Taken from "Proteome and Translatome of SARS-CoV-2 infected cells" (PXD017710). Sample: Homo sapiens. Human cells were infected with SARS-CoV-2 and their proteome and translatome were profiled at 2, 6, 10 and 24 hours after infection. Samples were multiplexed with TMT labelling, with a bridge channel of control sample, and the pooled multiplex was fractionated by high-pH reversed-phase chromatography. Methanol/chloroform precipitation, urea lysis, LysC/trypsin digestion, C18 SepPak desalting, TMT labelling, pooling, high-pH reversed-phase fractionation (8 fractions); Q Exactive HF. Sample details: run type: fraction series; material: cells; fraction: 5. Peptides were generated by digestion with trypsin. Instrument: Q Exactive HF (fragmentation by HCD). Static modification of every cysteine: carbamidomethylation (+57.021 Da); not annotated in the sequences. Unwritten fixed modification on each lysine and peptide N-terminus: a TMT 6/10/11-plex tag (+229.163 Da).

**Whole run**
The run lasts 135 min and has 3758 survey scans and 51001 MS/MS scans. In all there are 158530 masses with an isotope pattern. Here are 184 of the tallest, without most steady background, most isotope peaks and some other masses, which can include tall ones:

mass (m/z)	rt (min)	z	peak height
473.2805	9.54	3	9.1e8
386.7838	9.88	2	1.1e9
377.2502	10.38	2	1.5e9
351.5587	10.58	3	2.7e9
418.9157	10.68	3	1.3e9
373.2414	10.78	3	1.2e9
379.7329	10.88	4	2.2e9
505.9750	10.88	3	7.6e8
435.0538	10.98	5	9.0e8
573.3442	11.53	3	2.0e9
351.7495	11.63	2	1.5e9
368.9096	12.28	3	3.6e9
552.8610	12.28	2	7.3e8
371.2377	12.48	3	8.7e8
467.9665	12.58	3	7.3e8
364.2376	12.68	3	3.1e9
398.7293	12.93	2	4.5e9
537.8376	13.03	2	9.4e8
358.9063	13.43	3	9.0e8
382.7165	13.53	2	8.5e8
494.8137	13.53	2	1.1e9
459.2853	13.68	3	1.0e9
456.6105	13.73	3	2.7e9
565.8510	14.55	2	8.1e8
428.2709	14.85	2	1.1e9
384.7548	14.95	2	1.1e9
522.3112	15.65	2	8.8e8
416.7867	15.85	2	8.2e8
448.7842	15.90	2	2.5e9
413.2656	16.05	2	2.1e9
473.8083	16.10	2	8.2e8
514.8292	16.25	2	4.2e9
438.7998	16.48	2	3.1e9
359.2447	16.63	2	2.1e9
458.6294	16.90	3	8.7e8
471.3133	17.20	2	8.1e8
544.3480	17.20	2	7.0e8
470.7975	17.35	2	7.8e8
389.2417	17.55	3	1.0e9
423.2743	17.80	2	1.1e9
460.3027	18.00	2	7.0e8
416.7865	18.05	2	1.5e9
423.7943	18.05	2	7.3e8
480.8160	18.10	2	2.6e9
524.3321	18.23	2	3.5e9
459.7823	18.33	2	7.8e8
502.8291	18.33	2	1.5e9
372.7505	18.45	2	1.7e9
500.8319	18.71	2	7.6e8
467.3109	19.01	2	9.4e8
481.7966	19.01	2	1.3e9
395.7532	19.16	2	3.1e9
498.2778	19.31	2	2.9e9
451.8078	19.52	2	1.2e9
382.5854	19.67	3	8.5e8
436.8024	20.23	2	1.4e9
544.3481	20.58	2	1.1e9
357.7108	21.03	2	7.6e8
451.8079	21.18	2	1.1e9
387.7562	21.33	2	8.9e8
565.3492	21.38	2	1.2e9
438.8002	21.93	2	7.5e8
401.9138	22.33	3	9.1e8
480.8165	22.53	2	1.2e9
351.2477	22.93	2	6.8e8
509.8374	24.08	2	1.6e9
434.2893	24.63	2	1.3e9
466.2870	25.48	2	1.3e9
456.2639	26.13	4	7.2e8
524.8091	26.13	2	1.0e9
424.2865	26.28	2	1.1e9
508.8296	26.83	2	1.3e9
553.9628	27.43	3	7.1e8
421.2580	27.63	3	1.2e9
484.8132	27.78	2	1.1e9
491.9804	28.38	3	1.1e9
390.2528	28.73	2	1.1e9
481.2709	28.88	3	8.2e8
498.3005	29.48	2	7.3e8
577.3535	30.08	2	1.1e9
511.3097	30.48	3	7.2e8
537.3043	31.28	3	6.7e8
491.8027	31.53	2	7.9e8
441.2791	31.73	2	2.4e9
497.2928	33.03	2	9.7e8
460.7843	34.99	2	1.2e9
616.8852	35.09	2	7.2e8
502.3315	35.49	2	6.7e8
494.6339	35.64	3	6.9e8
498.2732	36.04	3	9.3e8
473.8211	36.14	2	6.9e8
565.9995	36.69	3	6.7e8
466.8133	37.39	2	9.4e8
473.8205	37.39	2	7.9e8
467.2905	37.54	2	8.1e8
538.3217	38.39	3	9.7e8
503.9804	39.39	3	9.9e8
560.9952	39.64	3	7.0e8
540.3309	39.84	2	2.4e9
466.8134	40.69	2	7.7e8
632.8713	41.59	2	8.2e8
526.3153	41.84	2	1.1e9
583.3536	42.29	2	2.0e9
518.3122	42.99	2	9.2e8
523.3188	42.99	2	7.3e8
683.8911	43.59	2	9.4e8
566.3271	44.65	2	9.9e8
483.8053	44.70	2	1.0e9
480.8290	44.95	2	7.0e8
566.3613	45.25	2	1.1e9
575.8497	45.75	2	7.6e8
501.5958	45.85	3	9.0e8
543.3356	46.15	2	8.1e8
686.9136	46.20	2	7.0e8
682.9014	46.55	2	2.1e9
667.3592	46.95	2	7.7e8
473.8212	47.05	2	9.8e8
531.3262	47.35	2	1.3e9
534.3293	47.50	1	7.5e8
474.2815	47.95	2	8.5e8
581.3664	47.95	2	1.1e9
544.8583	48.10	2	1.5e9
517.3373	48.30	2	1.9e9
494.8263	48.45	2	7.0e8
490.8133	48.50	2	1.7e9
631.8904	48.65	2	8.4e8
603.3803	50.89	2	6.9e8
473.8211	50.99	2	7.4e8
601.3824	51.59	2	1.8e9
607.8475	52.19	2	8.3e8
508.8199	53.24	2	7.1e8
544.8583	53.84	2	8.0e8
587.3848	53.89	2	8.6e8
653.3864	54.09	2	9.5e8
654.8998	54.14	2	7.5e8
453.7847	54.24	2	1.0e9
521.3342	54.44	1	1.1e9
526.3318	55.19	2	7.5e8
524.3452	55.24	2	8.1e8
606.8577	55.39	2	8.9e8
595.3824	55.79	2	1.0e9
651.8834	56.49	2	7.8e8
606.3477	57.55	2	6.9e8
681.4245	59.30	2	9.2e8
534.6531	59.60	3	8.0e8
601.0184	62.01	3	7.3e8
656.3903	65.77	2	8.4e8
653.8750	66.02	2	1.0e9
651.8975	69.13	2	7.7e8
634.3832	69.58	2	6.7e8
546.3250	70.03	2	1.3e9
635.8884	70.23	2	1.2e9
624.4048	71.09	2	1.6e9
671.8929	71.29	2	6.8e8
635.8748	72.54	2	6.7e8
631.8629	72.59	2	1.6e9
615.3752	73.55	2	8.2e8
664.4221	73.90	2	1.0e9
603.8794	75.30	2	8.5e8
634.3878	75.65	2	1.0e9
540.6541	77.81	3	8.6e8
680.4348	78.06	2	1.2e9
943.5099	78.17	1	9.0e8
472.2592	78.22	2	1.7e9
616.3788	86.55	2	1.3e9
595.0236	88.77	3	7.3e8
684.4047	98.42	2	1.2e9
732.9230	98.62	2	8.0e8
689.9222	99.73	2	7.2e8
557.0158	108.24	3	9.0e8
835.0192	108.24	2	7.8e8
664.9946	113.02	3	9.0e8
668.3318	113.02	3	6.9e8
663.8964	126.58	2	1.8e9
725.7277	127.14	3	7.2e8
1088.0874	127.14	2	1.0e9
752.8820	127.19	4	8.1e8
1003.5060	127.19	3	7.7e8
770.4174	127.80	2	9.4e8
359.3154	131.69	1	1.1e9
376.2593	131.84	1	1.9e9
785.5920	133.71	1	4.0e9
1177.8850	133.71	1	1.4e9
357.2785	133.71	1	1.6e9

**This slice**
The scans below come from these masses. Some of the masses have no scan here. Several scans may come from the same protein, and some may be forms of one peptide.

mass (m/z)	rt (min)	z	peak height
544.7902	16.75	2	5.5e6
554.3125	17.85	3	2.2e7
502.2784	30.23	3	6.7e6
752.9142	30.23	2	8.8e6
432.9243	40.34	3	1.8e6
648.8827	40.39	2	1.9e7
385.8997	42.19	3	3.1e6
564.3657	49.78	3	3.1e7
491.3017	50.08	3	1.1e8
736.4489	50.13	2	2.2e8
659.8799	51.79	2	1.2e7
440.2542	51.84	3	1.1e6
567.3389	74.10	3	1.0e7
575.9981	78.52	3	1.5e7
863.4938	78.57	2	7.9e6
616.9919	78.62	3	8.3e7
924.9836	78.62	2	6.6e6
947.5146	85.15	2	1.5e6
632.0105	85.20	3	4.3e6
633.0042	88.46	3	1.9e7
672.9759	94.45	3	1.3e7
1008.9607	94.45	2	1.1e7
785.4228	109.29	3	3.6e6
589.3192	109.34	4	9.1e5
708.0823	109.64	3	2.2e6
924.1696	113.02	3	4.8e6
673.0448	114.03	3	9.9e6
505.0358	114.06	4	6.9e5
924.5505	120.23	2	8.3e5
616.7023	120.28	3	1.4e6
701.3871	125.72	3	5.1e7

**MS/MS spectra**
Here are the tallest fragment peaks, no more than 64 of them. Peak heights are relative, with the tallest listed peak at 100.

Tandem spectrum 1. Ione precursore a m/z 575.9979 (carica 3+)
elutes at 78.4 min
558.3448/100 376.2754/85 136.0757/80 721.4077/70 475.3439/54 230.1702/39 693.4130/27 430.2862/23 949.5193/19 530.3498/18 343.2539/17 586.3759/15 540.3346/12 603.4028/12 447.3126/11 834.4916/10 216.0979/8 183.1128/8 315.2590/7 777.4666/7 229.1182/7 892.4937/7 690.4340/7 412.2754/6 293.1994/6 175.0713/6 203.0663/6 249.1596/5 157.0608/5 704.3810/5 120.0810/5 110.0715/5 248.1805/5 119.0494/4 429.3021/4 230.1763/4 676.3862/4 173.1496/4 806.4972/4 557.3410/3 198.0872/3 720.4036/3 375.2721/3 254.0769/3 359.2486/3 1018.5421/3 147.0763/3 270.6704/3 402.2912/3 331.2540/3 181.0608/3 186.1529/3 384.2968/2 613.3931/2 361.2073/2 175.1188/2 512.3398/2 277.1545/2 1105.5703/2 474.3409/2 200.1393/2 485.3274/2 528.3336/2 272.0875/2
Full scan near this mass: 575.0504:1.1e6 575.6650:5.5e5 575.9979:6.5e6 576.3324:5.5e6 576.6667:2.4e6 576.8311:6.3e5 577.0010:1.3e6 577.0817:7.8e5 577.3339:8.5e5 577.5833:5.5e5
Peak annotations: [(376.28, "y(1)"), (475.34, "y(2)"), (603.40, "y(3)"), (690.43, "y(4)"), (777.47, "y(5)"), (892.49, "y(6)"), (343.25, "b(1)"), (430.29, "b(2)"), (558.34, "b(3)"), (721.41, "b(4)"), (834.49, "b(5)"), (949.52, "b(6)"), (359.25, "y(1)-NH3"), (586.38, "y(3)-NH3"), (412.28, "b(2)-H2O"), (540.33, "b(3)-H2O"), (704.38, "b(4)-NH3"), (1018.54, "b(7)-H2O"), (1105.57, "b(8)-H2O"), (315.26, "a(1)"), (402.29, "a(2)"), (530.35, "a(3)"), (693.41, "a(4)"), (806.50, "a(5)"), (147.08, "int SS-CO"), (157.06, "int SS-H2O"), (175.07, "int SS"), (198.09, "int SQ-H2O"), (203.07, "int DS"), (216.10, "int SQ"), (229.12, "int LD"), (249.16, "int YL-CO"), (277.15, "int YL"), (136.08, "immonium Y"), (230.17, "tag ion")]
Ranking:
1) LSQYLDSSQVK: confident

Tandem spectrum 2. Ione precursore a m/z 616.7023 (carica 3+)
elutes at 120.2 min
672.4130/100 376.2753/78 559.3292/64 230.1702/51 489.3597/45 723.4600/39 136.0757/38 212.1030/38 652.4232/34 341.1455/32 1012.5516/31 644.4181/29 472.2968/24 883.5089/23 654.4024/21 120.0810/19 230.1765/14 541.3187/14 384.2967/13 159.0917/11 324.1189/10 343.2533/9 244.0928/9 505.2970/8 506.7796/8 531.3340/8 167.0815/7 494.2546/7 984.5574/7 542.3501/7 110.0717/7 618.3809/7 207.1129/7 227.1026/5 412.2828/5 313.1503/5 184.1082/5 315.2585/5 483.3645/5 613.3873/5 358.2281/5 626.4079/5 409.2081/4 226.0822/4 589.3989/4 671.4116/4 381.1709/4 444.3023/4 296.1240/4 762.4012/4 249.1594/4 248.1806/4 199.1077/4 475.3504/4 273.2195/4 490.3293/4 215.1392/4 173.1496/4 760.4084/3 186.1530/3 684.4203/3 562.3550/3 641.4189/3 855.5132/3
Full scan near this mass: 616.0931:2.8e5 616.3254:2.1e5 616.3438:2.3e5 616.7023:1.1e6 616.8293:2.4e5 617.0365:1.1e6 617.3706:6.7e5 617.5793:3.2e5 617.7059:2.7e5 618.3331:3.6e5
Peak annotations: [(376.28, "y(1)"), (489.36, "y(2)"), (652.42, "y(3)"), (723.46, "y(4)"), (343.25, "b(1)"), (472.30, "b(2)"), (559.33, "b(3)"), (672.41, "b(4)"), (883.51, "b(6)"), (1012.55, "b(7)"), (541.32, "b(3)-H2O"), (654.40, "b(4)-H2O"), (315.26, "a(1)"), (444.30, "a(2)"), (531.33, "a(3)"), (644.42, "a(4)"), (855.51, "a(6)"), (984.56, "a(7)"), (184.11, "int PN-CO"), (212.10, "int PN"), (226.08, "int NE-H2O"), (244.09, "int NE"), (341.15, "int PNE"), (136.08, "immonium Y"), (230.17, "tag ion")]
Ranking:
1) LESLPNEIAYLK: confident

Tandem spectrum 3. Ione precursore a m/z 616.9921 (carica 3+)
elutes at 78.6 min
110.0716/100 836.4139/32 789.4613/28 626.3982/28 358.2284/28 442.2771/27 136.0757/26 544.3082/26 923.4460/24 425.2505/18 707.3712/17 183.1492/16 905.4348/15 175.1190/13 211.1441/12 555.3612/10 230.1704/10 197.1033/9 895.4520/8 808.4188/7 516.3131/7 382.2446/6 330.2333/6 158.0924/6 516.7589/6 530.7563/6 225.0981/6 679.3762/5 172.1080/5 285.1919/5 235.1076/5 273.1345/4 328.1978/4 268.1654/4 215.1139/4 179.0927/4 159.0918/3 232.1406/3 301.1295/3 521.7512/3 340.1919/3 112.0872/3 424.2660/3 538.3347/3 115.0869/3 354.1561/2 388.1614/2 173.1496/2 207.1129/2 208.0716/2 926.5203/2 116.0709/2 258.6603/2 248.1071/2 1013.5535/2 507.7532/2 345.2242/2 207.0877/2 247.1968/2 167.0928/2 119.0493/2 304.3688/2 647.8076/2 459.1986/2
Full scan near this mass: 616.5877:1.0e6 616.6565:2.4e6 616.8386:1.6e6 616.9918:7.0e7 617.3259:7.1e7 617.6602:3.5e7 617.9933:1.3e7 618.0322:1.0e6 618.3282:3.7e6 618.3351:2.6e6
Peak annotations: [(175.12, "y(1)"), (232.14, "y(2)"), (345.22, "y(3)"), (442.28, "y(4)"), (555.36, "y(5)"), (626.40, "y(6)"), (789.46, "y(7)"), (926.52, "y(8)"), (1013.55, "y(9)"), (358.23, "b(1)"), (544.31, "b(2)"), (707.37, "b(3)"), (836.41, "b(4)"), (923.45, "b(5)"), (530.76, "b(6)++"), (647.81, "b(8)++"), (158.09, "y(1)-NH3"), (215.11, "y(2)-NH3"), (328.20, "y(3)-NH3"), (424.27, "y(4)-H2O"), (425.25, "y(4)-NH3"), (538.33, "y(5)-NH3"), (905.43, "b(5)-H2O"), (521.75, "b(6)-H2O++"), (330.23, "a(1)"), (516.31, "a(2)"), (679.38, "a(3)"), (808.42, "a(4)"), (895.45, "a(5)"), (183.15, "int LP-CO"), (197.10, "int SH-CO"), (207.09, "int SH-H2O"), (207.11, "int YA-CO"), (211.14, "int LP"), (225.10, "int SH"), (235.11, "int YA"), (268.17, "int PLG"), (273.13, "int HY-CO"), (301.13, "int HY"), (388.16, "int SHY"), (459.20, "int SHYA"), (110.07, "immonium H"), (112.09, "immonium R-NH3"), (136.08, "immonium Y"), (159.09, "immonium W"), (230.17, "tag ion")]
Ranking:
1) QWYESHYALPLGR: confident

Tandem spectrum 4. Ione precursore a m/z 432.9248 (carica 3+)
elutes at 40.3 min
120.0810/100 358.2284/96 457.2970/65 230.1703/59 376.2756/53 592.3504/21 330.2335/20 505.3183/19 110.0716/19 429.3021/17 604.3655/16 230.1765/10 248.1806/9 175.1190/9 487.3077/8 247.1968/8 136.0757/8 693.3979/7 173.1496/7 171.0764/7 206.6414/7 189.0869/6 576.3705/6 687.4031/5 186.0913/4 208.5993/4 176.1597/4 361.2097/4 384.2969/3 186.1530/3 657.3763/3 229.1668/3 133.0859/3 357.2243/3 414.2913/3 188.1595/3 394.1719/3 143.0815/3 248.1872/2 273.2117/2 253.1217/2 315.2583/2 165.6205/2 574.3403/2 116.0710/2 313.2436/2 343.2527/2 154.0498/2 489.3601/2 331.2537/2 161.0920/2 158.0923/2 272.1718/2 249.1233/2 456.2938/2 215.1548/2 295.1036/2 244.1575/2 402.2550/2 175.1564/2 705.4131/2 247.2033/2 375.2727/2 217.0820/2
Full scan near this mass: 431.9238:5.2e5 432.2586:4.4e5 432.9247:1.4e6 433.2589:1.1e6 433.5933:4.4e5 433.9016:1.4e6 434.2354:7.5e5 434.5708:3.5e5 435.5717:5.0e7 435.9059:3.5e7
Peak annotations: [(376.28, "y(1)"), (505.32, "y(2)"), (592.35, "y(3)"), (693.40, "y(4)"), (358.23, "b(1)"), (457.30, "b(2)"), (604.37, "b(3)"), (705.41, "b(4)"), (487.31, "y(2)-H2O"), (244.16, "y(2)-H2O++"), (574.34, "y(3)-H2O"), (687.40, "b(4)-H2O"), (330.23, "a(1)"), (429.30, "a(2)"), (576.37, "a(3)"), (161.09, "int TS-CO"), (171.08, "int TS-H2O"), (189.09, "int TS"), (217.08, "int SE"), (249.12, "int FT"), (120.08, "immonium F"), (230.17, "tag ion")]
Ranking:
1) QVFTSEK: confident

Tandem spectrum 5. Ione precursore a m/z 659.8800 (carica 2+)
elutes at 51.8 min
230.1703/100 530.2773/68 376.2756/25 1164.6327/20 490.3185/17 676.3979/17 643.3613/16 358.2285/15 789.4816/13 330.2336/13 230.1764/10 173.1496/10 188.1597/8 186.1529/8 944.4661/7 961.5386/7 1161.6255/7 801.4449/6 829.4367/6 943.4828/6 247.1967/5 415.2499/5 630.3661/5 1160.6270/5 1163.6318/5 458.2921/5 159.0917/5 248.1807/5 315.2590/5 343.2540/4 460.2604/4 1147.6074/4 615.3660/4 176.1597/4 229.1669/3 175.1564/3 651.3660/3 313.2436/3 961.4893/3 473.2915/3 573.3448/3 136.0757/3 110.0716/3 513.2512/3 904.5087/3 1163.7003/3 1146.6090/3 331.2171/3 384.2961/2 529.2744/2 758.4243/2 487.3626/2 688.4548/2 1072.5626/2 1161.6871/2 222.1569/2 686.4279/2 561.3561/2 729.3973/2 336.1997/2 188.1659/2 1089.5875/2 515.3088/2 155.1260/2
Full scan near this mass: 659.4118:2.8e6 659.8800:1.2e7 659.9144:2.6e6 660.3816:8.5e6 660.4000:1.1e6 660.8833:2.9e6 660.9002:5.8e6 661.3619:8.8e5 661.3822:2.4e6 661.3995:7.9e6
Peak annotations: [(376.28, "y(1)"), (490.32, "y(2)"), (676.40, "y(3)"), (789.48, "y(4)"), (904.51, "y(5)"), (961.54, "y(6)"), (358.23, "b(1)"), (415.25, "b(2)"), (530.28, "b(3)"), (643.36, "b(4)"), (829.44, "b(5)"), (943.48, "b(6)"), (473.29, "y(2)-NH3"), (513.25, "b(3)-NH3"), (330.23, "a(1)"), (615.37, "a(4)"), (801.44, "a(5)"), (651.37, "parent-NH3++"), (159.09, "immonium W"), (230.17, "tag ion")]
Ranking:
1) QGDIWNK: confident

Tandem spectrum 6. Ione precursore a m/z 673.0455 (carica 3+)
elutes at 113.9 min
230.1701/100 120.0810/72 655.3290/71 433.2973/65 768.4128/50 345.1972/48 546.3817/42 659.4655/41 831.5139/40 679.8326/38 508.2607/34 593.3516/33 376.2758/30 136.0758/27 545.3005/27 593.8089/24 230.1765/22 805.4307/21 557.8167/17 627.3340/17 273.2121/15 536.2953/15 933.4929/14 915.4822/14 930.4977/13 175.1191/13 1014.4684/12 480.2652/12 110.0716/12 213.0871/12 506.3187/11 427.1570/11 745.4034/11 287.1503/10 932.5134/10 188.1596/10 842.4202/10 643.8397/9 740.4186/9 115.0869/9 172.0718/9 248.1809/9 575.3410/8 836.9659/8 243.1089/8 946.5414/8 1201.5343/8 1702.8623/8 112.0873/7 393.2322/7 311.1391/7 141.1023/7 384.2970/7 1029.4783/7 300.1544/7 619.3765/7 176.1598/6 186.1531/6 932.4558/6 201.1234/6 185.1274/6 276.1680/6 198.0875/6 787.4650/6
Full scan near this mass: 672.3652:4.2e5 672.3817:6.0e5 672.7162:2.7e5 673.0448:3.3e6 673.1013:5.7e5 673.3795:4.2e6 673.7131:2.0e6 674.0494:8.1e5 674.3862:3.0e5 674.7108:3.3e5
Peak annotations: [(376.28, "y(1)"), (433.30, "y(2)"), (546.38, "y(3)"), (659.47, "y(4)"), (831.51, "y(6)"), (946.54, "y(7)"), (836.97, "y(12)++"), (345.20, "b(1)"), (508.26, "b(2)"), (655.33, "b(3)"), (768.41, "b(4)"), (915.48, "b(5)"), (536.30, "b(6)++"), (593.81, "b(7)++"), (679.83, "b(9)++"), (480.27, "a(2)"), (627.33, "a(3)"), (740.42, "a(4)"), (311.14, "int YF"), (112.09, "immonium R-NH3"), (120.08, "immonium F"), (136.08, "immonium Y"), (230.17, "tag ion")]
Ranking:
1) DYFLFRDGDILGK: confident

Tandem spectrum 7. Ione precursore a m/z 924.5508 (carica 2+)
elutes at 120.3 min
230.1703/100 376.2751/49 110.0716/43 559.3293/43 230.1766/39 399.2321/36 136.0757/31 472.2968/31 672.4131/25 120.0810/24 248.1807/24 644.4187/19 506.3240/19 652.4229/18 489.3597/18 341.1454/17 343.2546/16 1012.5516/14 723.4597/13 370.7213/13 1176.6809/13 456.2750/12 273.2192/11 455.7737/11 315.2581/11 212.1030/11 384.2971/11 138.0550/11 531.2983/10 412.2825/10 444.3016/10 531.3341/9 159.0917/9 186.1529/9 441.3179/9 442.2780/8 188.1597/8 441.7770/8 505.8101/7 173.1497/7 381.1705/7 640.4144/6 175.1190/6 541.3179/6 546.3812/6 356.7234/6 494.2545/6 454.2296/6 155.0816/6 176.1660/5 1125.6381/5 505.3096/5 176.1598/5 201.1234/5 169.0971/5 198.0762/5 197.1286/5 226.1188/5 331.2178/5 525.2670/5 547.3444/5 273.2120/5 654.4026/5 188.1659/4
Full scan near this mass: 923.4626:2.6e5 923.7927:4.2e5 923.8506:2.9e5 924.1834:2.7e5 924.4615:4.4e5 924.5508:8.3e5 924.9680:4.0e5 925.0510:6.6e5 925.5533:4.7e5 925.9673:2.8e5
Same neutral mass as scan 2, in a different charge state and at about the same time. Shared peaks include that scan's b(2), b(3), b(4), b(7), y(1), y(2), y(3) and y(4).
Peak annotations: [(376.28, "y(1)"), (489.36, "y(2)"), (652.42, "y(3)"), (723.46, "y(4)"), (1176.68, "y(8)"), (343.25, "b(1)"), (472.30, "b(2)"), (559.33, "b(3)"), (672.41, "b(4)"), (1012.55, "b(7)"), (1125.64, "b(8)"), (541.32, "b(3)-H2O"), (654.40, "b(4)-H2O"), (315.26, "a(1)"), (444.30, "a(2)"), (531.33, "a(3)"), (644.42, "a(4)"), (341.15, "int PNE"), (454.23, "int LPNE"), (525.27, "int PNEIA"), (136.08, "immonium Y"), (230.17, "tag ion")]
Ranking:
1) LESLPNEIAYLK: confident

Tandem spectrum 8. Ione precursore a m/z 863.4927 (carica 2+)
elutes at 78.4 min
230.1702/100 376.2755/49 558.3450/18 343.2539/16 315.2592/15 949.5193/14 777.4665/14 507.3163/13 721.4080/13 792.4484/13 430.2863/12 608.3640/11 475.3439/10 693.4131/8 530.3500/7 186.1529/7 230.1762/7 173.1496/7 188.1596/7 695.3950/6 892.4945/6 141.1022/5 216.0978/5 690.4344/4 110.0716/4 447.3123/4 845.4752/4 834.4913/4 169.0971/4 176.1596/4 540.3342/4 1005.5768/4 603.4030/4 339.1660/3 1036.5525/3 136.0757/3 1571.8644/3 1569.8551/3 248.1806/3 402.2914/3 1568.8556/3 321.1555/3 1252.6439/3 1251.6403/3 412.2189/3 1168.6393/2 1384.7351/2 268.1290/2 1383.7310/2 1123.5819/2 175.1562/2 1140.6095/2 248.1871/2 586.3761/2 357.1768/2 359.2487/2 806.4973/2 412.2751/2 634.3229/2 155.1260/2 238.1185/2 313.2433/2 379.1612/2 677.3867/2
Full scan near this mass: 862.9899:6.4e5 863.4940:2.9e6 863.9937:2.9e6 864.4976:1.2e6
The same neutral mass as scan 1, in a different charge state and at about the same time. Shared peaks include that scan's b(5), b(6), y(1), y(2), y(3), y(4), y(5) and y(6).
Peak annotations: [(376.28, "y(1)"), (475.34, "y(2)"), (603.40, "y(3)"), (690.43, "y(4)"), (777.47, "y(5)"), (892.49, "y(6)"), (1005.58, "y(7)"), (1168.64, "y(8)"), (1383.73, "y(10)"), (343.25, "b(1)"), (430.29, "b(2)"), (558.35, "b(3)"), (721.41, "b(4)"), (834.49, "b(5)"), (949.52, "b(6)"), (1036.55, "b(7)"), (1123.58, "b(8)"), (1251.64, "b(9)"), (359.25, "y(1)-NH3"), (586.38, "y(3)-NH3"), (412.28, "b(2)-H2O"), (540.33, "b(3)-H2O"), (315.26, "a(1)"), (402.29, "a(2)"), (530.35, "a(3)"), (693.41, "a(4)"), (806.50, "a(5)"), (216.10, "int SQ"), (379.16, "int SQY"), (136.08, "immonium Y"), (230.17, "tag ion"), (1252.64, "b(9) 13C"), (1384.74, "y(10) 13C")]
Ranking:
1) LSQYLDSSQVK: confident

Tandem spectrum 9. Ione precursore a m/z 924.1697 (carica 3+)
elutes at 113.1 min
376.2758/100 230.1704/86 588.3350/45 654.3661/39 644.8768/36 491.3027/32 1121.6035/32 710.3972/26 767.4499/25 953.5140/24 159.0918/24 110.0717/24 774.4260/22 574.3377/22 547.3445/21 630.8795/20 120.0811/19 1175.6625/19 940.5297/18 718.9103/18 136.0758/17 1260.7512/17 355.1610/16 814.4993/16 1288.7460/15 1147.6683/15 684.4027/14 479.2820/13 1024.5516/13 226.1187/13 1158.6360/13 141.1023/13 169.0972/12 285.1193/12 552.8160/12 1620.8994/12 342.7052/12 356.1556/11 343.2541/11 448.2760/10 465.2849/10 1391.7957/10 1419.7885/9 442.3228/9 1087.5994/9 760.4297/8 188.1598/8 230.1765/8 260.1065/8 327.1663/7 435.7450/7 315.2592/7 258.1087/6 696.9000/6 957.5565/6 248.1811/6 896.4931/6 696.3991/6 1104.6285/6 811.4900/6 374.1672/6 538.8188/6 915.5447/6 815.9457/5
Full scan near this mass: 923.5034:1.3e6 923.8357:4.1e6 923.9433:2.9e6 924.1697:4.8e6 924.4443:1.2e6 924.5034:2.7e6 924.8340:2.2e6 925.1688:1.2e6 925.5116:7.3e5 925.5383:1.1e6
Peak annotations: [(376.28, "y(1)"), (491.30, "y(2)"), (654.37, "y(3)"), (767.45, "y(4)"), (896.49, "y(5)"), (953.51, "y(6)"), (1024.55, "y(7)"), (1121.60, "y(8)"), (343.25, "b(1)"), (442.32, "b(2)"), (957.56, "b(6)"), (479.28, "b(6)++"), (1104.63, "b(7)"), (552.82, "b(7)++"), (1175.66, "b(8)"), (588.34, "b(8)++"), (1288.75, "b(9)"), (644.88, "b(9)++"), (1419.79, "b(10)"), (710.40, "b(10)++"), (774.43, "b(11)++"), (811.49, "b(5)-NH3"), (940.53, "b(6)-NH3"), (1087.60, "b(7)-NH3"), (1158.64, "b(8)-NH3"), (815.95, "b(12)-H2O++"), (315.26, "a(1)"), (1147.67, "a(8)"), (1260.75, "a(9)"), (1391.80, "a(10)"), (141.10, "int PA-CO"), (169.10, "int PA"), (226.12, "int PAG"), (258.11, "int AGE"), (260.11, "int MQ"), (327.17, "int QTP"), (355.16, "int PAGE"), (120.08, "immonium F"), (136.08, "immonium Y"), (230.17, "tag ion")]
Ranking:
1) LVTREEFAIMQTPAGELYDK with an M+1 precursor: confident

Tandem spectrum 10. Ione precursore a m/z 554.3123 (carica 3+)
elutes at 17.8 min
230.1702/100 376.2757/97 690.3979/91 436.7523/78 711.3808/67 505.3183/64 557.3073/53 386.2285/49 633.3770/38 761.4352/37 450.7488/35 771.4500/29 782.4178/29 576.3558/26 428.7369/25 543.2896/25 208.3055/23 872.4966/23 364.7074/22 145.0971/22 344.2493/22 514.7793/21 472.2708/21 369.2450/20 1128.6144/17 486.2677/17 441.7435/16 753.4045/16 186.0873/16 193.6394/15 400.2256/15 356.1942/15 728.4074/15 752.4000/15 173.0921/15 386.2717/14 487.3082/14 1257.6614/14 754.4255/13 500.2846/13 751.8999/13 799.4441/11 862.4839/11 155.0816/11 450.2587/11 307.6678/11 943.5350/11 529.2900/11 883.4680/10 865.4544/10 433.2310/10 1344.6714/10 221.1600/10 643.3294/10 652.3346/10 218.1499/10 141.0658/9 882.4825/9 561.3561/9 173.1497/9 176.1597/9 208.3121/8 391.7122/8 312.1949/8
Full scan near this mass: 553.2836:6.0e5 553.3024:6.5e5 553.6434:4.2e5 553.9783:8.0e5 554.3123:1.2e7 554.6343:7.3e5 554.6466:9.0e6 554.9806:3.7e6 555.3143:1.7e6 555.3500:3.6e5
Peak annotations: [(376.28, "y(1)"), (505.32, "y(2)"), (576.36, "y(3)"), (633.38, "y(4)"), (690.40, "y(5)"), (761.44, "y(6)"), (862.48, "y(7)"), (386.27, "b(1)"), (193.64, "b(1)++"), (728.41, "b(5)"), (364.71, "b(5)++"), (799.44, "b(6)"), (400.23, "b(6)++"), (450.75, "b(7)++"), (486.27, "b(8)++"), (514.78, "b(9)++"), (543.29, "b(10)++"), (643.33, "b(12)++"), (487.31, "y(2)-H2O"), (500.28, "b(2)-NH3"), (557.31, "b(3)-NH3"), (711.38, "b(5)-NH3"), (356.19, "b(5)-NH3++"), (782.42, "b(6)-NH3"), (391.71, "b(6)-NH3++"), (882.48, "b(7)-H2O"), (883.47, "b(7)-NH3"), (441.74, "b(7)-H2O++"), (771.45, "a(6)"), (145.10, "int AT-CO"), (155.08, "int GP"), (173.09, "int AT"), (186.09, "int AGG"), (230.17, "tag ion")]
Ranking:
1) RMGPGATAGGAEK: confident

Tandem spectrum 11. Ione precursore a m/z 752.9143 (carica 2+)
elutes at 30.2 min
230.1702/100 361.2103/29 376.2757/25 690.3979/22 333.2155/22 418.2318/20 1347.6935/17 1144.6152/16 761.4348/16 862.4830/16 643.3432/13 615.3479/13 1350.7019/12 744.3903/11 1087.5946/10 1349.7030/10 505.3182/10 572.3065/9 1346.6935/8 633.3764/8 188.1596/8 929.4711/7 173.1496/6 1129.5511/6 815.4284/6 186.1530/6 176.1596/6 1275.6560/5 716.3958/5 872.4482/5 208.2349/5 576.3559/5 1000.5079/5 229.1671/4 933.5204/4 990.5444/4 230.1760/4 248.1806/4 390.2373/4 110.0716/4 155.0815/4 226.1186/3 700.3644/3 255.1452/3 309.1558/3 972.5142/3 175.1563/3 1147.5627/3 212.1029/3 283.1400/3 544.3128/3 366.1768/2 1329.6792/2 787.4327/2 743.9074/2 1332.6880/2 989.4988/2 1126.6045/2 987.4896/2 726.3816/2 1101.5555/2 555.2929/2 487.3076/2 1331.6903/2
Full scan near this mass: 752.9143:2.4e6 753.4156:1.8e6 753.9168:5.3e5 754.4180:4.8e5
Against scan 10, this peptide measures about 156.10 Da lighter. The peaks in common include that scan's y(1), y(2), y(3), y(4), y(5), y(6) and y(7). Moved by the same mass: scan 10's b(5) to 572.31 (b(4) here), b(6) to 643.34 (b(5) here).
Peak annotations: [(376.28, "y(1)"), (505.32, "y(2)"), (576.36, "y(3)"), (633.38, "y(4)"), (690.40, "y(5)"), (761.43, "y(6)"), (862.48, "y(7)"), (933.52, "y(8)"), (990.54, "y(9)"), (1087.59, "y(10)"), (1144.62, "y(11)"), (361.21, "b(1)"), (418.23, "b(2)"), (572.31, "b(4)"), (643.34, "b(5)"), (744.39, "b(6)"), (815.43, "b(7)"), (872.45, "b(8)"), (929.47, "b(9)"), (1000.51, "b(10)"), (1129.55, "b(11)"), (487.31, "y(2)-H2O"), (1126.60, "y(11)-H2O"), (726.38, "b(6)-H2O"), (333.22, "a(1)"), (390.24, "a(2)"), (544.31, "a(4)"), (615.35, "a(5)"), (716.40, "a(6)"), (787.43, "a(7)"), (972.51, "a(10)"), (1101.56, "a(11)"), (743.91, "parent-H2O++"), (155.08, "int GP"), (212.10, "int GPG"), (226.12, "int PGA"), (283.14, "int GPGA"), (230.17, "tag ion")]
Ranking:
1) MGPGATAGGAEK: confident

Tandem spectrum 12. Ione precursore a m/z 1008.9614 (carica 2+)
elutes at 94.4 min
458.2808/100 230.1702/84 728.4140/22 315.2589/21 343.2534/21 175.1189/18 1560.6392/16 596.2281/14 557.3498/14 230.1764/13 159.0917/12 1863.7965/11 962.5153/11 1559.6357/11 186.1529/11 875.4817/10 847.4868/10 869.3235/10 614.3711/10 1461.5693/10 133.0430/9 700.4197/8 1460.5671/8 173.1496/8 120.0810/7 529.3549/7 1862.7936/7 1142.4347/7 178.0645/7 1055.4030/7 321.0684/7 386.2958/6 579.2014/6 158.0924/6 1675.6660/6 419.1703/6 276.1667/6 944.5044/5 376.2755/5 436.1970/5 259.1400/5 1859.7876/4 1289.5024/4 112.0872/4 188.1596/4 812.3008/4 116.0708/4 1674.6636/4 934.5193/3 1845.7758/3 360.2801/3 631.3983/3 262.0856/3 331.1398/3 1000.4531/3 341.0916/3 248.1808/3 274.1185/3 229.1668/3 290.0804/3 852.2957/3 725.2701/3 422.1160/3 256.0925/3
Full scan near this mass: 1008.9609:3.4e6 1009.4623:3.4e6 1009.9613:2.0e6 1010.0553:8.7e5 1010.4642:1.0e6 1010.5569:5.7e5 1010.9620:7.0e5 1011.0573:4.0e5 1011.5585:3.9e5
Peak annotations: [(175.12, "y(1)"), (276.17, "y(2)"), (436.20, "y(3)"), (596.23, "y(4)"), (725.27, "y(5)"), (812.30, "y(6)"), (869.32, "y(7)"), (1055.40, "y(8)"), (1142.43, "y(9)"), (1289.50, "y(10)"), (1460.57, "y(12)"), (1559.64, "y(13)"), (1674.66, "y(14)"), (343.25, "b(1)"), (458.28, "b(2)"), (557.35, "b(3)"), (614.37, "b(4)"), (728.41, "b(5)"), (875.48, "b(6)"), (962.52, "b(7)"), (158.09, "y(1)-NH3"), (259.14, "y(2)-NH3"), (419.17, "y(3)-NH3"), (579.20, "y(4)-NH3"), (852.30, "y(7)-NH3"), (944.50, "b(7)-H2O"), (315.26, "a(1)"), (529.35, "a(3)"), (700.42, "a(5)"), (847.49, "a(6)"), (934.52, "a(7)"), (1000.45, "parent-NH3++"), (262.09, "int CT"), (274.12, "int SW"), (290.08, "int EC"), (321.07, "int CC"), (331.14, "int SWG"), (422.12, "int CCT"), (112.09, "immonium R-NH3"), (120.08, "immonium F"), (133.04, "immonium C(cam)"), (159.09, "immonium W"), (230.17, "tag ion"), (1461.57, "y(12) 13C"), (1560.64, "y(13) 13C"), (1675.67, "y(14) 13C")]
Ranking:
1) LDVGNFSWGSECCTR: confident

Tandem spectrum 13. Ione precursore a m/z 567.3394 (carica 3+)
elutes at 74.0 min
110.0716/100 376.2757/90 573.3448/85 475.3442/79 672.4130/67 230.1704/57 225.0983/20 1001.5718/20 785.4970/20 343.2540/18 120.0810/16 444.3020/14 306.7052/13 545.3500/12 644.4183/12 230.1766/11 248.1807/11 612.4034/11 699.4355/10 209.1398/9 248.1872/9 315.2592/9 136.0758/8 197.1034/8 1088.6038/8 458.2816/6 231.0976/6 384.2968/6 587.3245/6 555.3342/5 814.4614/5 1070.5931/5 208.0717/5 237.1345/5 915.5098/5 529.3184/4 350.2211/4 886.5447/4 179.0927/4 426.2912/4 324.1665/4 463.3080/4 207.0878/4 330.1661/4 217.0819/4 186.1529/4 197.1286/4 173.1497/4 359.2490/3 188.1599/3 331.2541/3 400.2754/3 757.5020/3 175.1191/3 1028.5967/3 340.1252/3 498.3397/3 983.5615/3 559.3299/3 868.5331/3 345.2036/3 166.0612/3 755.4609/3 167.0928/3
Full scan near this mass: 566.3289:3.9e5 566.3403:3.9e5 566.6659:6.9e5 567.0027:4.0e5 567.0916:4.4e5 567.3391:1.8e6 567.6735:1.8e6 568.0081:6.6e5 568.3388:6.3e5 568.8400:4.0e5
Peak annotations: [(376.28, "y(1)"), (475.34, "y(2)"), (612.40, "y(3)"), (306.71, "y(3)++"), (699.44, "y(4)"), (350.22, "y(4)++"), (814.46, "y(5)"), (915.51, "y(6)"), (1028.60, "y(7)"), (343.25, "b(1)"), (444.30, "b(2)"), (573.34, "b(3)"), (672.41, "b(4)"), (785.50, "b(5)"), (886.54, "b(6)"), (1001.57, "b(7)"), (1088.60, "b(8)"), (359.25, "y(1)-NH3"), (426.29, "b(2)-H2O"), (555.33, "b(3)-H2O"), (868.53, "b(6)-H2O"), (983.56, "b(7)-H2O"), (1070.59, "b(8)-H2O"), (315.26, "a(1)"), (545.35, "a(3)"), (644.42, "a(4)"), (757.50, "a(5)"), (197.10, "int SH-CO"), (207.09, "int SH-H2O"), (209.14, "int HV-CO"), (217.08, "int TD"), (225.10, "int SH"), (231.10, "int TE"), (237.13, "int HV"), (324.17, "int SHV"), (330.17, "int TEV"), (340.13, "int DSH"), (110.07, "immonium H"), (230.17, "tag ion")]
Ranking:
1) LTEVLTDSHVK: confident

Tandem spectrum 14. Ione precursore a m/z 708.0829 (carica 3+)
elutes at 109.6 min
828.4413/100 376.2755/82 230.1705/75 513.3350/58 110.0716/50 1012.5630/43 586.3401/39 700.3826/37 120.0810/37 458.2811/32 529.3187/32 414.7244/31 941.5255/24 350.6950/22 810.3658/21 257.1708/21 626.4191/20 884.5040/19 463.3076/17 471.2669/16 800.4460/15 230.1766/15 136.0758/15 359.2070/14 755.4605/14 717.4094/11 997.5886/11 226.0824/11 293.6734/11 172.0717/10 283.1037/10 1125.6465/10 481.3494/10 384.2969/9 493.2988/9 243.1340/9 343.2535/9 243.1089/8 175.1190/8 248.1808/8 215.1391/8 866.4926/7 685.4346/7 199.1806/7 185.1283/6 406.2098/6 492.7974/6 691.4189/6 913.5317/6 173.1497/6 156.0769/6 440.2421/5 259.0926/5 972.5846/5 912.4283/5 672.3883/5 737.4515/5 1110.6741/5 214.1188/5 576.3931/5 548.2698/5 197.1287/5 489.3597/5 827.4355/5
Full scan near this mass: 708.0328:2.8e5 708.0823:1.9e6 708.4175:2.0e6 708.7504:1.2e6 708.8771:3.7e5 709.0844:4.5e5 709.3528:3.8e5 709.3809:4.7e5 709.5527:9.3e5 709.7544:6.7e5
Peak annotations: [(376.28, "y(1)"), (513.34, "y(2)"), (257.17, "y(2)++"), (626.42, "y(3)"), (755.46, "y(4)"), (884.50, "y(5)"), (997.59, "y(6)"), (1110.67, "y(7)"), (343.25, "b(1)"), (458.28, "b(2)"), (529.32, "b(3)"), (586.34, "b(4)"), (700.38, "b(5)"), (828.44, "b(6)"), (941.53, "b(7)"), (1012.56, "b(8)"), (1125.65, "b(9)"), (737.45, "y(4)-H2O"), (866.49, "y(5)-H2O"), (672.39, "a(5)"), (800.45, "a(6)"), (913.53, "a(7)"), (172.07, "int GN"), (185.13, "int LA"), (215.14, "int IE-CO"), (243.11, "int NQ"), (243.13, "int IE"), (259.09, "int EE"), (110.07, "immonium H"), (230.17, "tag ion")]
Ranking:
1) LDAGNQLALIEELHK: confident

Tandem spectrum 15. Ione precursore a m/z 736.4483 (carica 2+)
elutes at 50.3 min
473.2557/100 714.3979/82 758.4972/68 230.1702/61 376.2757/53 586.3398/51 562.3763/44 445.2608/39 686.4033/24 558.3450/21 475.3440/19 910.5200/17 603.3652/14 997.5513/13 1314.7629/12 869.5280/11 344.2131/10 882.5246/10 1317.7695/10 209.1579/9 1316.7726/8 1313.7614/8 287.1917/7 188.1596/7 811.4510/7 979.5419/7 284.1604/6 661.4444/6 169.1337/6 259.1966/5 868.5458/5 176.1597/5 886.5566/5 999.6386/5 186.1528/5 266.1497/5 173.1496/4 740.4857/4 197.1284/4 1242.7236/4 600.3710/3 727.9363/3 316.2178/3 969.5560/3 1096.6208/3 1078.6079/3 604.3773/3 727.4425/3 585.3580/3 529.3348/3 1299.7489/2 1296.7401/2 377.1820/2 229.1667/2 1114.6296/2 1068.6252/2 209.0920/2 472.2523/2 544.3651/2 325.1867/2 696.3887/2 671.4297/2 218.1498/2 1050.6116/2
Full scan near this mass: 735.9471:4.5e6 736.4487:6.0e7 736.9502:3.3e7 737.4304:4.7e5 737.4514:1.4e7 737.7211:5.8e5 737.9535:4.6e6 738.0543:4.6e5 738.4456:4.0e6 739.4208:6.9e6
Peak annotations: [(376.28, "y(1)"), (475.34, "y(2)"), (562.38, "y(3)"), (661.44, "y(4)"), (758.50, "y(5)"), (886.56, "y(6)"), (999.64, "y(7)"), (287.19, "b(1)"), (344.21, "b(2)"), (473.26, "b(3)"), (586.34, "b(4)"), (714.40, "b(5)"), (811.45, "b(6)"), (910.52, "b(7)"), (997.55, "b(8)"), (1096.62, "b(9)"), (544.37, "y(3)-H2O"), (740.49, "y(5)-H2O"), (868.55, "y(6)-H2O"), (869.53, "y(6)-NH3"), (696.39, "b(5)-H2O"), (979.54, "b(8)-H2O"), (1078.61, "b(9)-H2O"), (259.20, "a(1)"), (316.22, "a(2)"), (445.26, "a(3)"), (558.35, "a(4)"), (686.40, "a(5)"), (882.52, "a(7)"), (969.56, "a(8)"), (1068.63, "a(9)"), (727.44, "parent-H2O++"), (727.94, "parent-NH3++"), (169.13, "int PV-CO"), (197.13, "int PV"), (266.15, "int PVS-H2O"), (284.16, "int PVS"), (325.19, "int QPV"), (230.17, "tag ion")]
Ranking:
1) GGEIQPVSVK: confident

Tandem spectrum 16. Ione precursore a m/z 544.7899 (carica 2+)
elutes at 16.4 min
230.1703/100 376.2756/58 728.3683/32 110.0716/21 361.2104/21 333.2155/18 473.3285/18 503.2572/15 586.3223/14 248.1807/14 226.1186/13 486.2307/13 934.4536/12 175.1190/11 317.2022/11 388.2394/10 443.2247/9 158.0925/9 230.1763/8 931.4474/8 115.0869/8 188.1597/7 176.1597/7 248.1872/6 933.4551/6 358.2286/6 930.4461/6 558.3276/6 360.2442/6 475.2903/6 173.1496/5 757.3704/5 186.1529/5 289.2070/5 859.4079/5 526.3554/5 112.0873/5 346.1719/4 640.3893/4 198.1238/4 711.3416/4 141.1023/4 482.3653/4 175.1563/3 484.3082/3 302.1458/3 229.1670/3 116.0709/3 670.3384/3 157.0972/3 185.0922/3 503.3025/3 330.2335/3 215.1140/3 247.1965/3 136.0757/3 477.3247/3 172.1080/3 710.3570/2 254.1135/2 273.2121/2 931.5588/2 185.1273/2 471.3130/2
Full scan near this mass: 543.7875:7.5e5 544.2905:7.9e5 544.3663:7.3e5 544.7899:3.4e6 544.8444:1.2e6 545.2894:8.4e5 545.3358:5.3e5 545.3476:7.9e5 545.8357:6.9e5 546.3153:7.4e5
Peak annotations: [(175.12, "y(1)"), (503.26, "y(5)"), (728.37, "y(7)"), (361.21, "b(1)"), (586.32, "b(3)"), (158.09, "y(1)-NH3"), (215.11, "y(2)-NH3"), (302.15, "y(3)-NH3"), (486.23, "y(5)-NH3"), (710.36, "y(7)-H2O"), (711.34, "y(7)-NH3"), (333.22, "a(1)"), (558.33, "a(3)"), (112.09, "immonium R-NH3"), (230.17, "tag ion")]
Ranking:
1) MPQPSSGR: fairly confident

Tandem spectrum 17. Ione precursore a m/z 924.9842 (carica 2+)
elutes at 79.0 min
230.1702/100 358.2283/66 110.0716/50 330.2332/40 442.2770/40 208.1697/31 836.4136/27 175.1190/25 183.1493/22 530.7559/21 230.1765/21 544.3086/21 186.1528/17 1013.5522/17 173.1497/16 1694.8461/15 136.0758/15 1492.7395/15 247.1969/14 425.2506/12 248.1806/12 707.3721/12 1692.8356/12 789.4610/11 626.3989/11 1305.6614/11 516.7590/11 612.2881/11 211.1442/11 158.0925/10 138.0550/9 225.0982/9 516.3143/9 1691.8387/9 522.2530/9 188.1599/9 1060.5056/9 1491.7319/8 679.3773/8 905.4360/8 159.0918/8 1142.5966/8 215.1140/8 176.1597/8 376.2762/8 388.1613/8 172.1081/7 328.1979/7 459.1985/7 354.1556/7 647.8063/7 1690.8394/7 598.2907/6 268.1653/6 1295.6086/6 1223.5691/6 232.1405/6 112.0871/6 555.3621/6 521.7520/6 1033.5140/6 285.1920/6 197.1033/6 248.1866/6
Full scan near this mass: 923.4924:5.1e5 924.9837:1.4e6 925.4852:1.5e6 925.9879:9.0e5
Same neutral mass as scan 3, in a different charge state and at about the same time. Recurring here: scan 3's b(8)++, y(1), y(2), y(4), y(5), y(6), y(7) and y(9).
Peak annotations: [(175.12, "y(1)"), (232.14, "y(2)"), (442.28, "y(4)"), (555.36, "y(5)"), (626.40, "y(6)"), (789.46, "y(7)"), (1013.55, "y(9)"), (1142.60, "y(10)"), (1305.66, "y(11)"), (1491.73, "y(12)"), (358.23, "b(1)"), (544.31, "b(2)"), (707.37, "b(3)"), (836.41, "b(4)"), (1060.51, "b(6)"), (530.76, "b(6)++"), (1223.57, "b(7)"), (612.29, "b(7)++"), (647.81, "b(8)++"), (158.09, "y(1)-NH3"), (215.11, "y(2)-NH3"), (328.20, "y(3)-NH3"), (425.25, "y(4)-NH3"), (905.44, "b(5)-H2O"), (521.75, "b(6)-H2O++"), (330.23, "a(1)"), (516.31, "a(2)"), (679.38, "a(3)"), (183.15, "int LP-CO"), (197.10, "int SH-CO"), (211.14, "int LP"), (225.10, "int SH"), (268.17, "int PLG"), (388.16, "int SHY"), (459.20, "int SHYA"), (110.07, "immonium H"), (112.09, "immonium R-NH3"), (136.08, "immonium Y"), (159.09, "immonium W"), (230.17, "tag ion"), (1492.74, "y(12) 13C")]
Ranking:
1) QWYESHYALPLGR: confident

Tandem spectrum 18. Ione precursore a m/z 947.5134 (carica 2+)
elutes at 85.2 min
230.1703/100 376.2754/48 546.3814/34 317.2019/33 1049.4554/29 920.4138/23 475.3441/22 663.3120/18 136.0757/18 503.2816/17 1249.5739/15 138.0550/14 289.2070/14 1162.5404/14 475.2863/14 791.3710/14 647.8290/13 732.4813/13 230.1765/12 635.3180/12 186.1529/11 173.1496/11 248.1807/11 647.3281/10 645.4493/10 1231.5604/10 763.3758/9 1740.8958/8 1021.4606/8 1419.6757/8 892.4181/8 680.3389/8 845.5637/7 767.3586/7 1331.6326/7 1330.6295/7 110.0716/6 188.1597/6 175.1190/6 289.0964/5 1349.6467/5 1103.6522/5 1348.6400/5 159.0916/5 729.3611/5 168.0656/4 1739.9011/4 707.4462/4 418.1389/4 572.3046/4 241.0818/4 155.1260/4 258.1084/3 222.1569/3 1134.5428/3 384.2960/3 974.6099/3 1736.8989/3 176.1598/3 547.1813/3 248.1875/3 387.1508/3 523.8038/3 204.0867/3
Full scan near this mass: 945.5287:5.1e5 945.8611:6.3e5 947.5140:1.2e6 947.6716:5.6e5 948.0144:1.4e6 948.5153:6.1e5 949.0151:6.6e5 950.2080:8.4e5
Peak annotations: [(376.28, "y(1)"), (475.34, "y(2)"), (546.38, "y(3)"), (645.45, "y(4)"), (732.48, "y(5)"), (845.56, "y(6)"), (974.61, "y(7)"), (1103.65, "y(8)"), (317.20, "b(1)"), (503.28, "b(2)"), (663.31, "b(3)"), (791.37, "b(4)"), (920.41, "b(5)"), (1049.46, "b(6)"), (1162.54, "b(7)"), (1249.57, "b(8)"), (1348.64, "b(9)"), (1419.68, "b(10)"), (1231.56, "b(8)-H2O"), (1330.63, "b(9)-H2O"), (289.21, "a(1)"), (475.29, "a(2)"), (635.32, "a(3)"), (763.38, "a(4)"), (892.42, "a(5)"), (1021.46, "a(6)"), (1134.54, "a(7)"), (258.11, "int QE"), (289.10, "int CQ"), (387.15, "int QEE"), (418.14, "int CQE"), (547.18, "int CQEE"), (159.09, "immonium W"), (230.17, "tag ion"), (1331.63, "b(9)-H2O 13C"), (1349.65, "b(9) 13C")]
Ranking:
1) SWCQEELSVAVK: confident

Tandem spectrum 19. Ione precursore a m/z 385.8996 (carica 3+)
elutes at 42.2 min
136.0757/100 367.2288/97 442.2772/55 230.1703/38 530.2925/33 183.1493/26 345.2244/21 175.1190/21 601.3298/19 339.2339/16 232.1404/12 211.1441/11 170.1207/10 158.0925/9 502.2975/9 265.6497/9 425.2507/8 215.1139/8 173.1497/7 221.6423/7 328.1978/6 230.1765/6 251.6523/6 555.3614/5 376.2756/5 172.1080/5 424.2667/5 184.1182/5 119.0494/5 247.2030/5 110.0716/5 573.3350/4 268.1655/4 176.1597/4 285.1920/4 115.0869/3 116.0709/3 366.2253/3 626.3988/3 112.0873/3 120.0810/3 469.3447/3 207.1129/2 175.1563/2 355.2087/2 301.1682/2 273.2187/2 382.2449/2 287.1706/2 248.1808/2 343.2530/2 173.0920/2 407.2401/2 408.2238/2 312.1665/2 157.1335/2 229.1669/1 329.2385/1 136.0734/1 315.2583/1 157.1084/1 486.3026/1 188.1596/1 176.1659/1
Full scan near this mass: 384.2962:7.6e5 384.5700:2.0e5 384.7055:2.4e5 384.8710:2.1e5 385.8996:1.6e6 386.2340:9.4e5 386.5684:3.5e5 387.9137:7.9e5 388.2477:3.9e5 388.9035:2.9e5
Relative to scan 17, this peptide measures about 693.28 Da lighter. The peaks in common include scan 17's y(1), y(2), y(4), y(5) and y(6). Moved by the same mass, divided by the ion's charge: scan 17's b(6) to 367.23 (b(1) here), b(6)++ to 184.12 (b(1)++ here), b(7) to 530.29 (b(2) here), b(7)++ to 265.65 (b(2)++ here), b(8)++ to 301.17 (b(3)++ here).
Peak annotations: [(175.12, "y(1)"), (232.14, "y(2)"), (345.22, "y(3)"), (442.28, "y(4)"), (221.64, "y(4)++"), (555.36, "y(5)"), (626.40, "y(6)"), (367.23, "b(1)"), (184.12, "b(1)++"), (530.29, "b(2)"), (265.65, "b(2)++"), (601.33, "b(3)"), (301.17, "b(3)++"), (157.11, "y(1)-H2O"), (158.09, "y(1)-NH3"), (215.11, "y(2)-NH3"), (328.20, "y(3)-NH3"), (424.27, "y(4)-H2O"), (425.25, "y(4)-NH3"), (339.23, "a(1)"), (502.30, "a(2)"), (573.34, "a(3)"), (183.15, "int LP-CO"), (211.14, "int LP"), (268.17, "int PLG"), (110.07, "immonium H"), (112.09, "immonium R-NH3"), (136.08, "immonium Y"), (230.17, "tag ion")]
Ranking:
1) HYALPLGR: confident

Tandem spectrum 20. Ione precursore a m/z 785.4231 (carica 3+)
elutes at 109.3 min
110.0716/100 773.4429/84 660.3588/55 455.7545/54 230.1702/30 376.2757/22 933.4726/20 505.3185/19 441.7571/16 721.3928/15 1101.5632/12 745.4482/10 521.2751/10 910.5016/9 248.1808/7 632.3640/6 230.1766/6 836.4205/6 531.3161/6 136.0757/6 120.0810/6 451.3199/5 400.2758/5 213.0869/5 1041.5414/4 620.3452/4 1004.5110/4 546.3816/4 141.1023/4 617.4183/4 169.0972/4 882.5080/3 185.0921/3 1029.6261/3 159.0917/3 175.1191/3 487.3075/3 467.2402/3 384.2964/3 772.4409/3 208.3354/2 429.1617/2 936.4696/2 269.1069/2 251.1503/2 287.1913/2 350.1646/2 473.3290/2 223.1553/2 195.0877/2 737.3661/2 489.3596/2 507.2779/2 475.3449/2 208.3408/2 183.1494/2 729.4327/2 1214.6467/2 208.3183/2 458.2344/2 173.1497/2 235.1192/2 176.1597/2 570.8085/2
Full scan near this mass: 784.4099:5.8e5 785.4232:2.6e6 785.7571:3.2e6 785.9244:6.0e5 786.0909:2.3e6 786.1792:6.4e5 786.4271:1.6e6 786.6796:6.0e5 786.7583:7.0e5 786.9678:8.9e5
Peak annotations: [(376.28, "y(1)"), (505.32, "y(2)"), (620.35, "y(3)"), (721.39, "y(4)"), (836.42, "y(5)"), (933.47, "y(6)"), (467.24, "y(6)++"), (1004.51, "y(7)"), (1101.56, "y(8)"), (1214.65, "y(9)"), (287.19, "b(1)"), (400.28, "b(2)"), (531.32, "b(3)"), (660.36, "b(4)"), (773.44, "b(5)"), (910.50, "b(6)"), (455.75, "b(6)++"), (1041.54, "b(7)"), (521.28, "b(7)++"), (570.81, "b(8)++"), (487.31, "y(2)-H2O"), (458.23, "y(6)-H2O++"), (632.36, "a(4)"), (745.45, "a(5)"), (882.51, "a(6)"), (141.10, "int PA-CO"), (169.10, "int PA"), (185.09, "int PD-CO"), (213.09, "int PD"), (223.16, "int LH-CO"), (251.15, "int LH"), (269.11, "int HM"), (429.16, "int PDTD"), (110.07, "immonium H"), (230.17, "tag ion")]
Ranking:
1) GLMELHMVLPAPDTDEK: confident

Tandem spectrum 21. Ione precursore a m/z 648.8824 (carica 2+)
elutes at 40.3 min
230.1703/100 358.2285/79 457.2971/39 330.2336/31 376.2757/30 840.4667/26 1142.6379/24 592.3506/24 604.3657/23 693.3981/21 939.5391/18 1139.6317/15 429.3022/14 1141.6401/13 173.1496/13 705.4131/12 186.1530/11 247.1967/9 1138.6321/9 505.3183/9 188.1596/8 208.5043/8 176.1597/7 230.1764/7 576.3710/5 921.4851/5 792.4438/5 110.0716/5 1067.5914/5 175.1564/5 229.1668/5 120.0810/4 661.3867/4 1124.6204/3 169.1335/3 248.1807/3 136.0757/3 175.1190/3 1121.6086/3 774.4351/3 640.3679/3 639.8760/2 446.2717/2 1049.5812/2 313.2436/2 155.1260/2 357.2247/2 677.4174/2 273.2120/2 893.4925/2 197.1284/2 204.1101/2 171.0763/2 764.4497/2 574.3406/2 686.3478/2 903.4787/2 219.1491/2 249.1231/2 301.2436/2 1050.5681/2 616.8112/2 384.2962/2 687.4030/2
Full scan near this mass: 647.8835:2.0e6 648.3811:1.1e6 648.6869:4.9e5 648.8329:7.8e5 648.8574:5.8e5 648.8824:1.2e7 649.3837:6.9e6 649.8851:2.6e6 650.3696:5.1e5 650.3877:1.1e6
The same neutral mass as scan 4, in a different charge state and at about the same time. Recurring here: that scan's b(1), b(2), b(3), b(4), y(1), y(2), y(3) and y(4).
Peak annotations: [(376.28, "y(1)"), (505.32, "y(2)"), (592.35, "y(3)"), (693.40, "y(4)"), (840.47, "y(5)"), (939.54, "y(6)"), (358.23, "b(1)"), (457.30, "b(2)"), (604.37, "b(3)"), (705.41, "b(4)"), (792.44, "b(5)"), (921.49, "b(6)"), (574.34, "y(3)-H2O"), (687.40, "b(4)-H2O"), (774.44, "b(5)-H2O"), (903.48, "b(6)-H2O"), (330.23, "a(1)"), (429.30, "a(2)"), (576.37, "a(3)"), (677.42, "a(4)"), (764.45, "a(5)"), (893.49, "a(6)"), (639.88, "parent-H2O++"), (640.37, "parent-NH3++"), (249.12, "int FT"), (120.08, "immonium F"), (230.17, "tag ion")]
Ranking:
1) QVFTSEK: confident

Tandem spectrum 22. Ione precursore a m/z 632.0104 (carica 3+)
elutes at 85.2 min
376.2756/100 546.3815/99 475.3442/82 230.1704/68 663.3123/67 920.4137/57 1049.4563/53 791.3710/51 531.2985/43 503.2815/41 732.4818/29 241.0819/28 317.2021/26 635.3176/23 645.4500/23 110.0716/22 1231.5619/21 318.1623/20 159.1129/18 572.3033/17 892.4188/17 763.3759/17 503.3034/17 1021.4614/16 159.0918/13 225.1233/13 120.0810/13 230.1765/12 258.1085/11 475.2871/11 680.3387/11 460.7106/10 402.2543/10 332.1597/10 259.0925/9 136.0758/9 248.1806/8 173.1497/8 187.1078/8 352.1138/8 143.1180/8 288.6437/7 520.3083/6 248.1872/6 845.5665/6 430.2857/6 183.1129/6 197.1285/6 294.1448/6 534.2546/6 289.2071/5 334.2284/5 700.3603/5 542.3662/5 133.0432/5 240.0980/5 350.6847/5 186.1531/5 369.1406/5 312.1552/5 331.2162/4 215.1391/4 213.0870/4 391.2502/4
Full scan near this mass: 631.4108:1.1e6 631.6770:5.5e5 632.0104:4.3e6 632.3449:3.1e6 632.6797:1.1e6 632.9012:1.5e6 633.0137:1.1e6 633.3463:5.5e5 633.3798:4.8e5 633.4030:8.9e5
The same neutral mass as scan 18, at another charge and at about the same time. Recurring here: scan 18's b(5), b(6), y(1), y(2), y(3), y(4), y(5) and y(6).
Peak annotations: [(376.28, "y(1)"), (475.34, "y(2)"), (546.38, "y(3)"), (645.45, "y(4)"), (732.48, "y(5)"), (845.57, "y(6)"), (317.20, "b(1)"), (503.28, "b(2)"), (663.31, "b(3)"), (791.37, "b(4)"), (920.41, "b(5)"), (1049.46, "b(6)"), (1231.56, "b(8)-H2O"), (289.21, "a(1)"), (475.29, "a(2)"), (635.32, "a(3)"), (763.38, "a(4)"), (892.42, "a(5)"), (1021.46, "a(6)"), (159.11, "int SV-CO"), (187.11, "int SV"), (240.10, "int QE-H2O"), (241.08, "int EE-H2O"), (258.11, "int QE"), (259.09, "int EE"), (133.04, "immonium C(cam)"), (159.09, "immonium W"), (230.17, "tag ion")]
Ranking:
1) SWCQEELSVAVK: confident

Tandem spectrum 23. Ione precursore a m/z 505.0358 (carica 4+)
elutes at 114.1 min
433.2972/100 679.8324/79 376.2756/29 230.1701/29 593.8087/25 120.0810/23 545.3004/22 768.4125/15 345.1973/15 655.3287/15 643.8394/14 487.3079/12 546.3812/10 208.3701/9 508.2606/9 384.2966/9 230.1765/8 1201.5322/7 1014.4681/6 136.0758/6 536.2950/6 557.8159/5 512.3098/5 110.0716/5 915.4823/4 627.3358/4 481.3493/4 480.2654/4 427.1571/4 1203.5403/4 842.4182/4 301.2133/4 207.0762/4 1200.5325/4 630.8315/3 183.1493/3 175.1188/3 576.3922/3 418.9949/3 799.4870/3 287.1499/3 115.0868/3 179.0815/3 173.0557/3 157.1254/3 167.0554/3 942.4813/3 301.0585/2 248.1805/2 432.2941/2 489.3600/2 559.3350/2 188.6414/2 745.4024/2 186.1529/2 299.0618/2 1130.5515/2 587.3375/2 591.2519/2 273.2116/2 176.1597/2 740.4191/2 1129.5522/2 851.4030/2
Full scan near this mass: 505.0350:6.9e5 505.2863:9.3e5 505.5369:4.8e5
Same neutral mass as scan 6, in a different charge state and at about the same time. Recurring here: that scan's b(4), b(5), b(6)++, b(7)++, b(9)++, y(1), y(2) and y(3).
Peak annotations: [(376.28, "y(1)"), (188.64, "y(1)++"), (433.30, "y(2)"), (546.38, "y(3)"), (345.20, "b(1)"), (508.26, "b(2)"), (655.33, "b(3)"), (768.41, "b(4)"), (915.48, "b(5)"), (536.30, "b(6)++"), (593.81, "b(7)++"), (679.83, "b(9)++"), (480.27, "a(2)"), (627.34, "a(3)"), (740.42, "a(4)"), (173.06, "int DG"), (120.08, "immonium F"), (136.08, "immonium Y"), (230.17, "tag ion")]
Ranking:
1) DYFLFRDGDILGK: confident

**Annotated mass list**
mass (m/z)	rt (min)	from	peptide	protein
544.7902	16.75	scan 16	MPQPSSGR	NDUFV3
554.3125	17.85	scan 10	RMGPGATAGGAEK	RAB1A
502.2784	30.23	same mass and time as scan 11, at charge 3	MGPGATAGGAEK	RAB1A
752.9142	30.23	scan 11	MGPGATAGGAEK	RAB1A
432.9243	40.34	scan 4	QVFTSEK	GCN1
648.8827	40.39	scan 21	QVFTSEK	GCN1
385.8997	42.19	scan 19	HYALPLGR	RPS8
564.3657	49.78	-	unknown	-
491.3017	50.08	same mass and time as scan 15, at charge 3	GGEIQPVSVK	HSPE1
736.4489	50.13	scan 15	GGEIQPVSVK	HSPE1
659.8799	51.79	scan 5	QGDIWNK	GCN1
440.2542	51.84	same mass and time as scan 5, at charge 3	QGDIWNK	GCN1
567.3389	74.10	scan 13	LTEVLTDSHVK	GCN1
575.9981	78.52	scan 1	LSQYLDSSQVK	GCN1
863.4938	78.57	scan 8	LSQYLDSSQVK	GCN1
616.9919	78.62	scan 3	QWYESHYALPLGR	RPS8
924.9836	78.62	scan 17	QWYESHYALPLGR	RPS8
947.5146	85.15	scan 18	SWCQEELSVAVK	GCN1
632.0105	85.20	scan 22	SWCQEELSVAVK	GCN1
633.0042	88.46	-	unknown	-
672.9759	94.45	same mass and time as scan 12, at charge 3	LDVGNFSWGSECCTR	RPS8
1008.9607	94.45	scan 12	LDVGNFSWGSECCTR	RPS8
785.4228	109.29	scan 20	GLMELHMVLPAPDTDEK	GCN1
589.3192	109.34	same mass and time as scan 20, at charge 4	GLMELHMVLPAPDTDEK	GCN1
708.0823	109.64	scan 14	LDAGNQLALIEELHK	GCN1
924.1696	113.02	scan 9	LVTREEFAIMQTPAGELYDK with an M+1 precursor	GCN1
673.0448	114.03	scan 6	DYFLFRDGDILGK	HSPE1
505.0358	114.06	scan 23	DYFLFRDGDILGK	HSPE1
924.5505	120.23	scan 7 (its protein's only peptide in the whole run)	LESLPNEIAYLK	SHOC2 (rests on one peptide)
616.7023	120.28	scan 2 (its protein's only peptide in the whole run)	LESLPNEIAYLK	SHOC2 (rests on one peptide)
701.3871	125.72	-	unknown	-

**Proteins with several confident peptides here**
- Scans 1, 4, 5, 8, 9, 13, 14, 18, 20, 21 and 22: 8 peptides of Stalled ribosome sensor GCN1 (GCN1, Q92616). These scans cover residues 135-141, 523-529, 757-776, 937-948, 1105-1121, 1244-1254, 1543-1553 and 2223-2237 of its 2671 residues.
- Scans 3, 12, 17 and 19: 3 peptides of Small ribosomal subunit protein eS8 (RPS8, P62241). These scans cover residues 60-74 and 111-123 of its 208 residues.
- Scans 6, 15 and 23: 2 peptides of 10 kDa heat shock protein, mitochondrial (HSPE1, P61604). These scans cover residues 57-66 and 87-99 of its 102 residues.
- Scans 10 and 11: 2 peptides of Ras-related protein Rab-1A (RAB1A, P62820). These scans cover residues 175-187 of its 205 residues.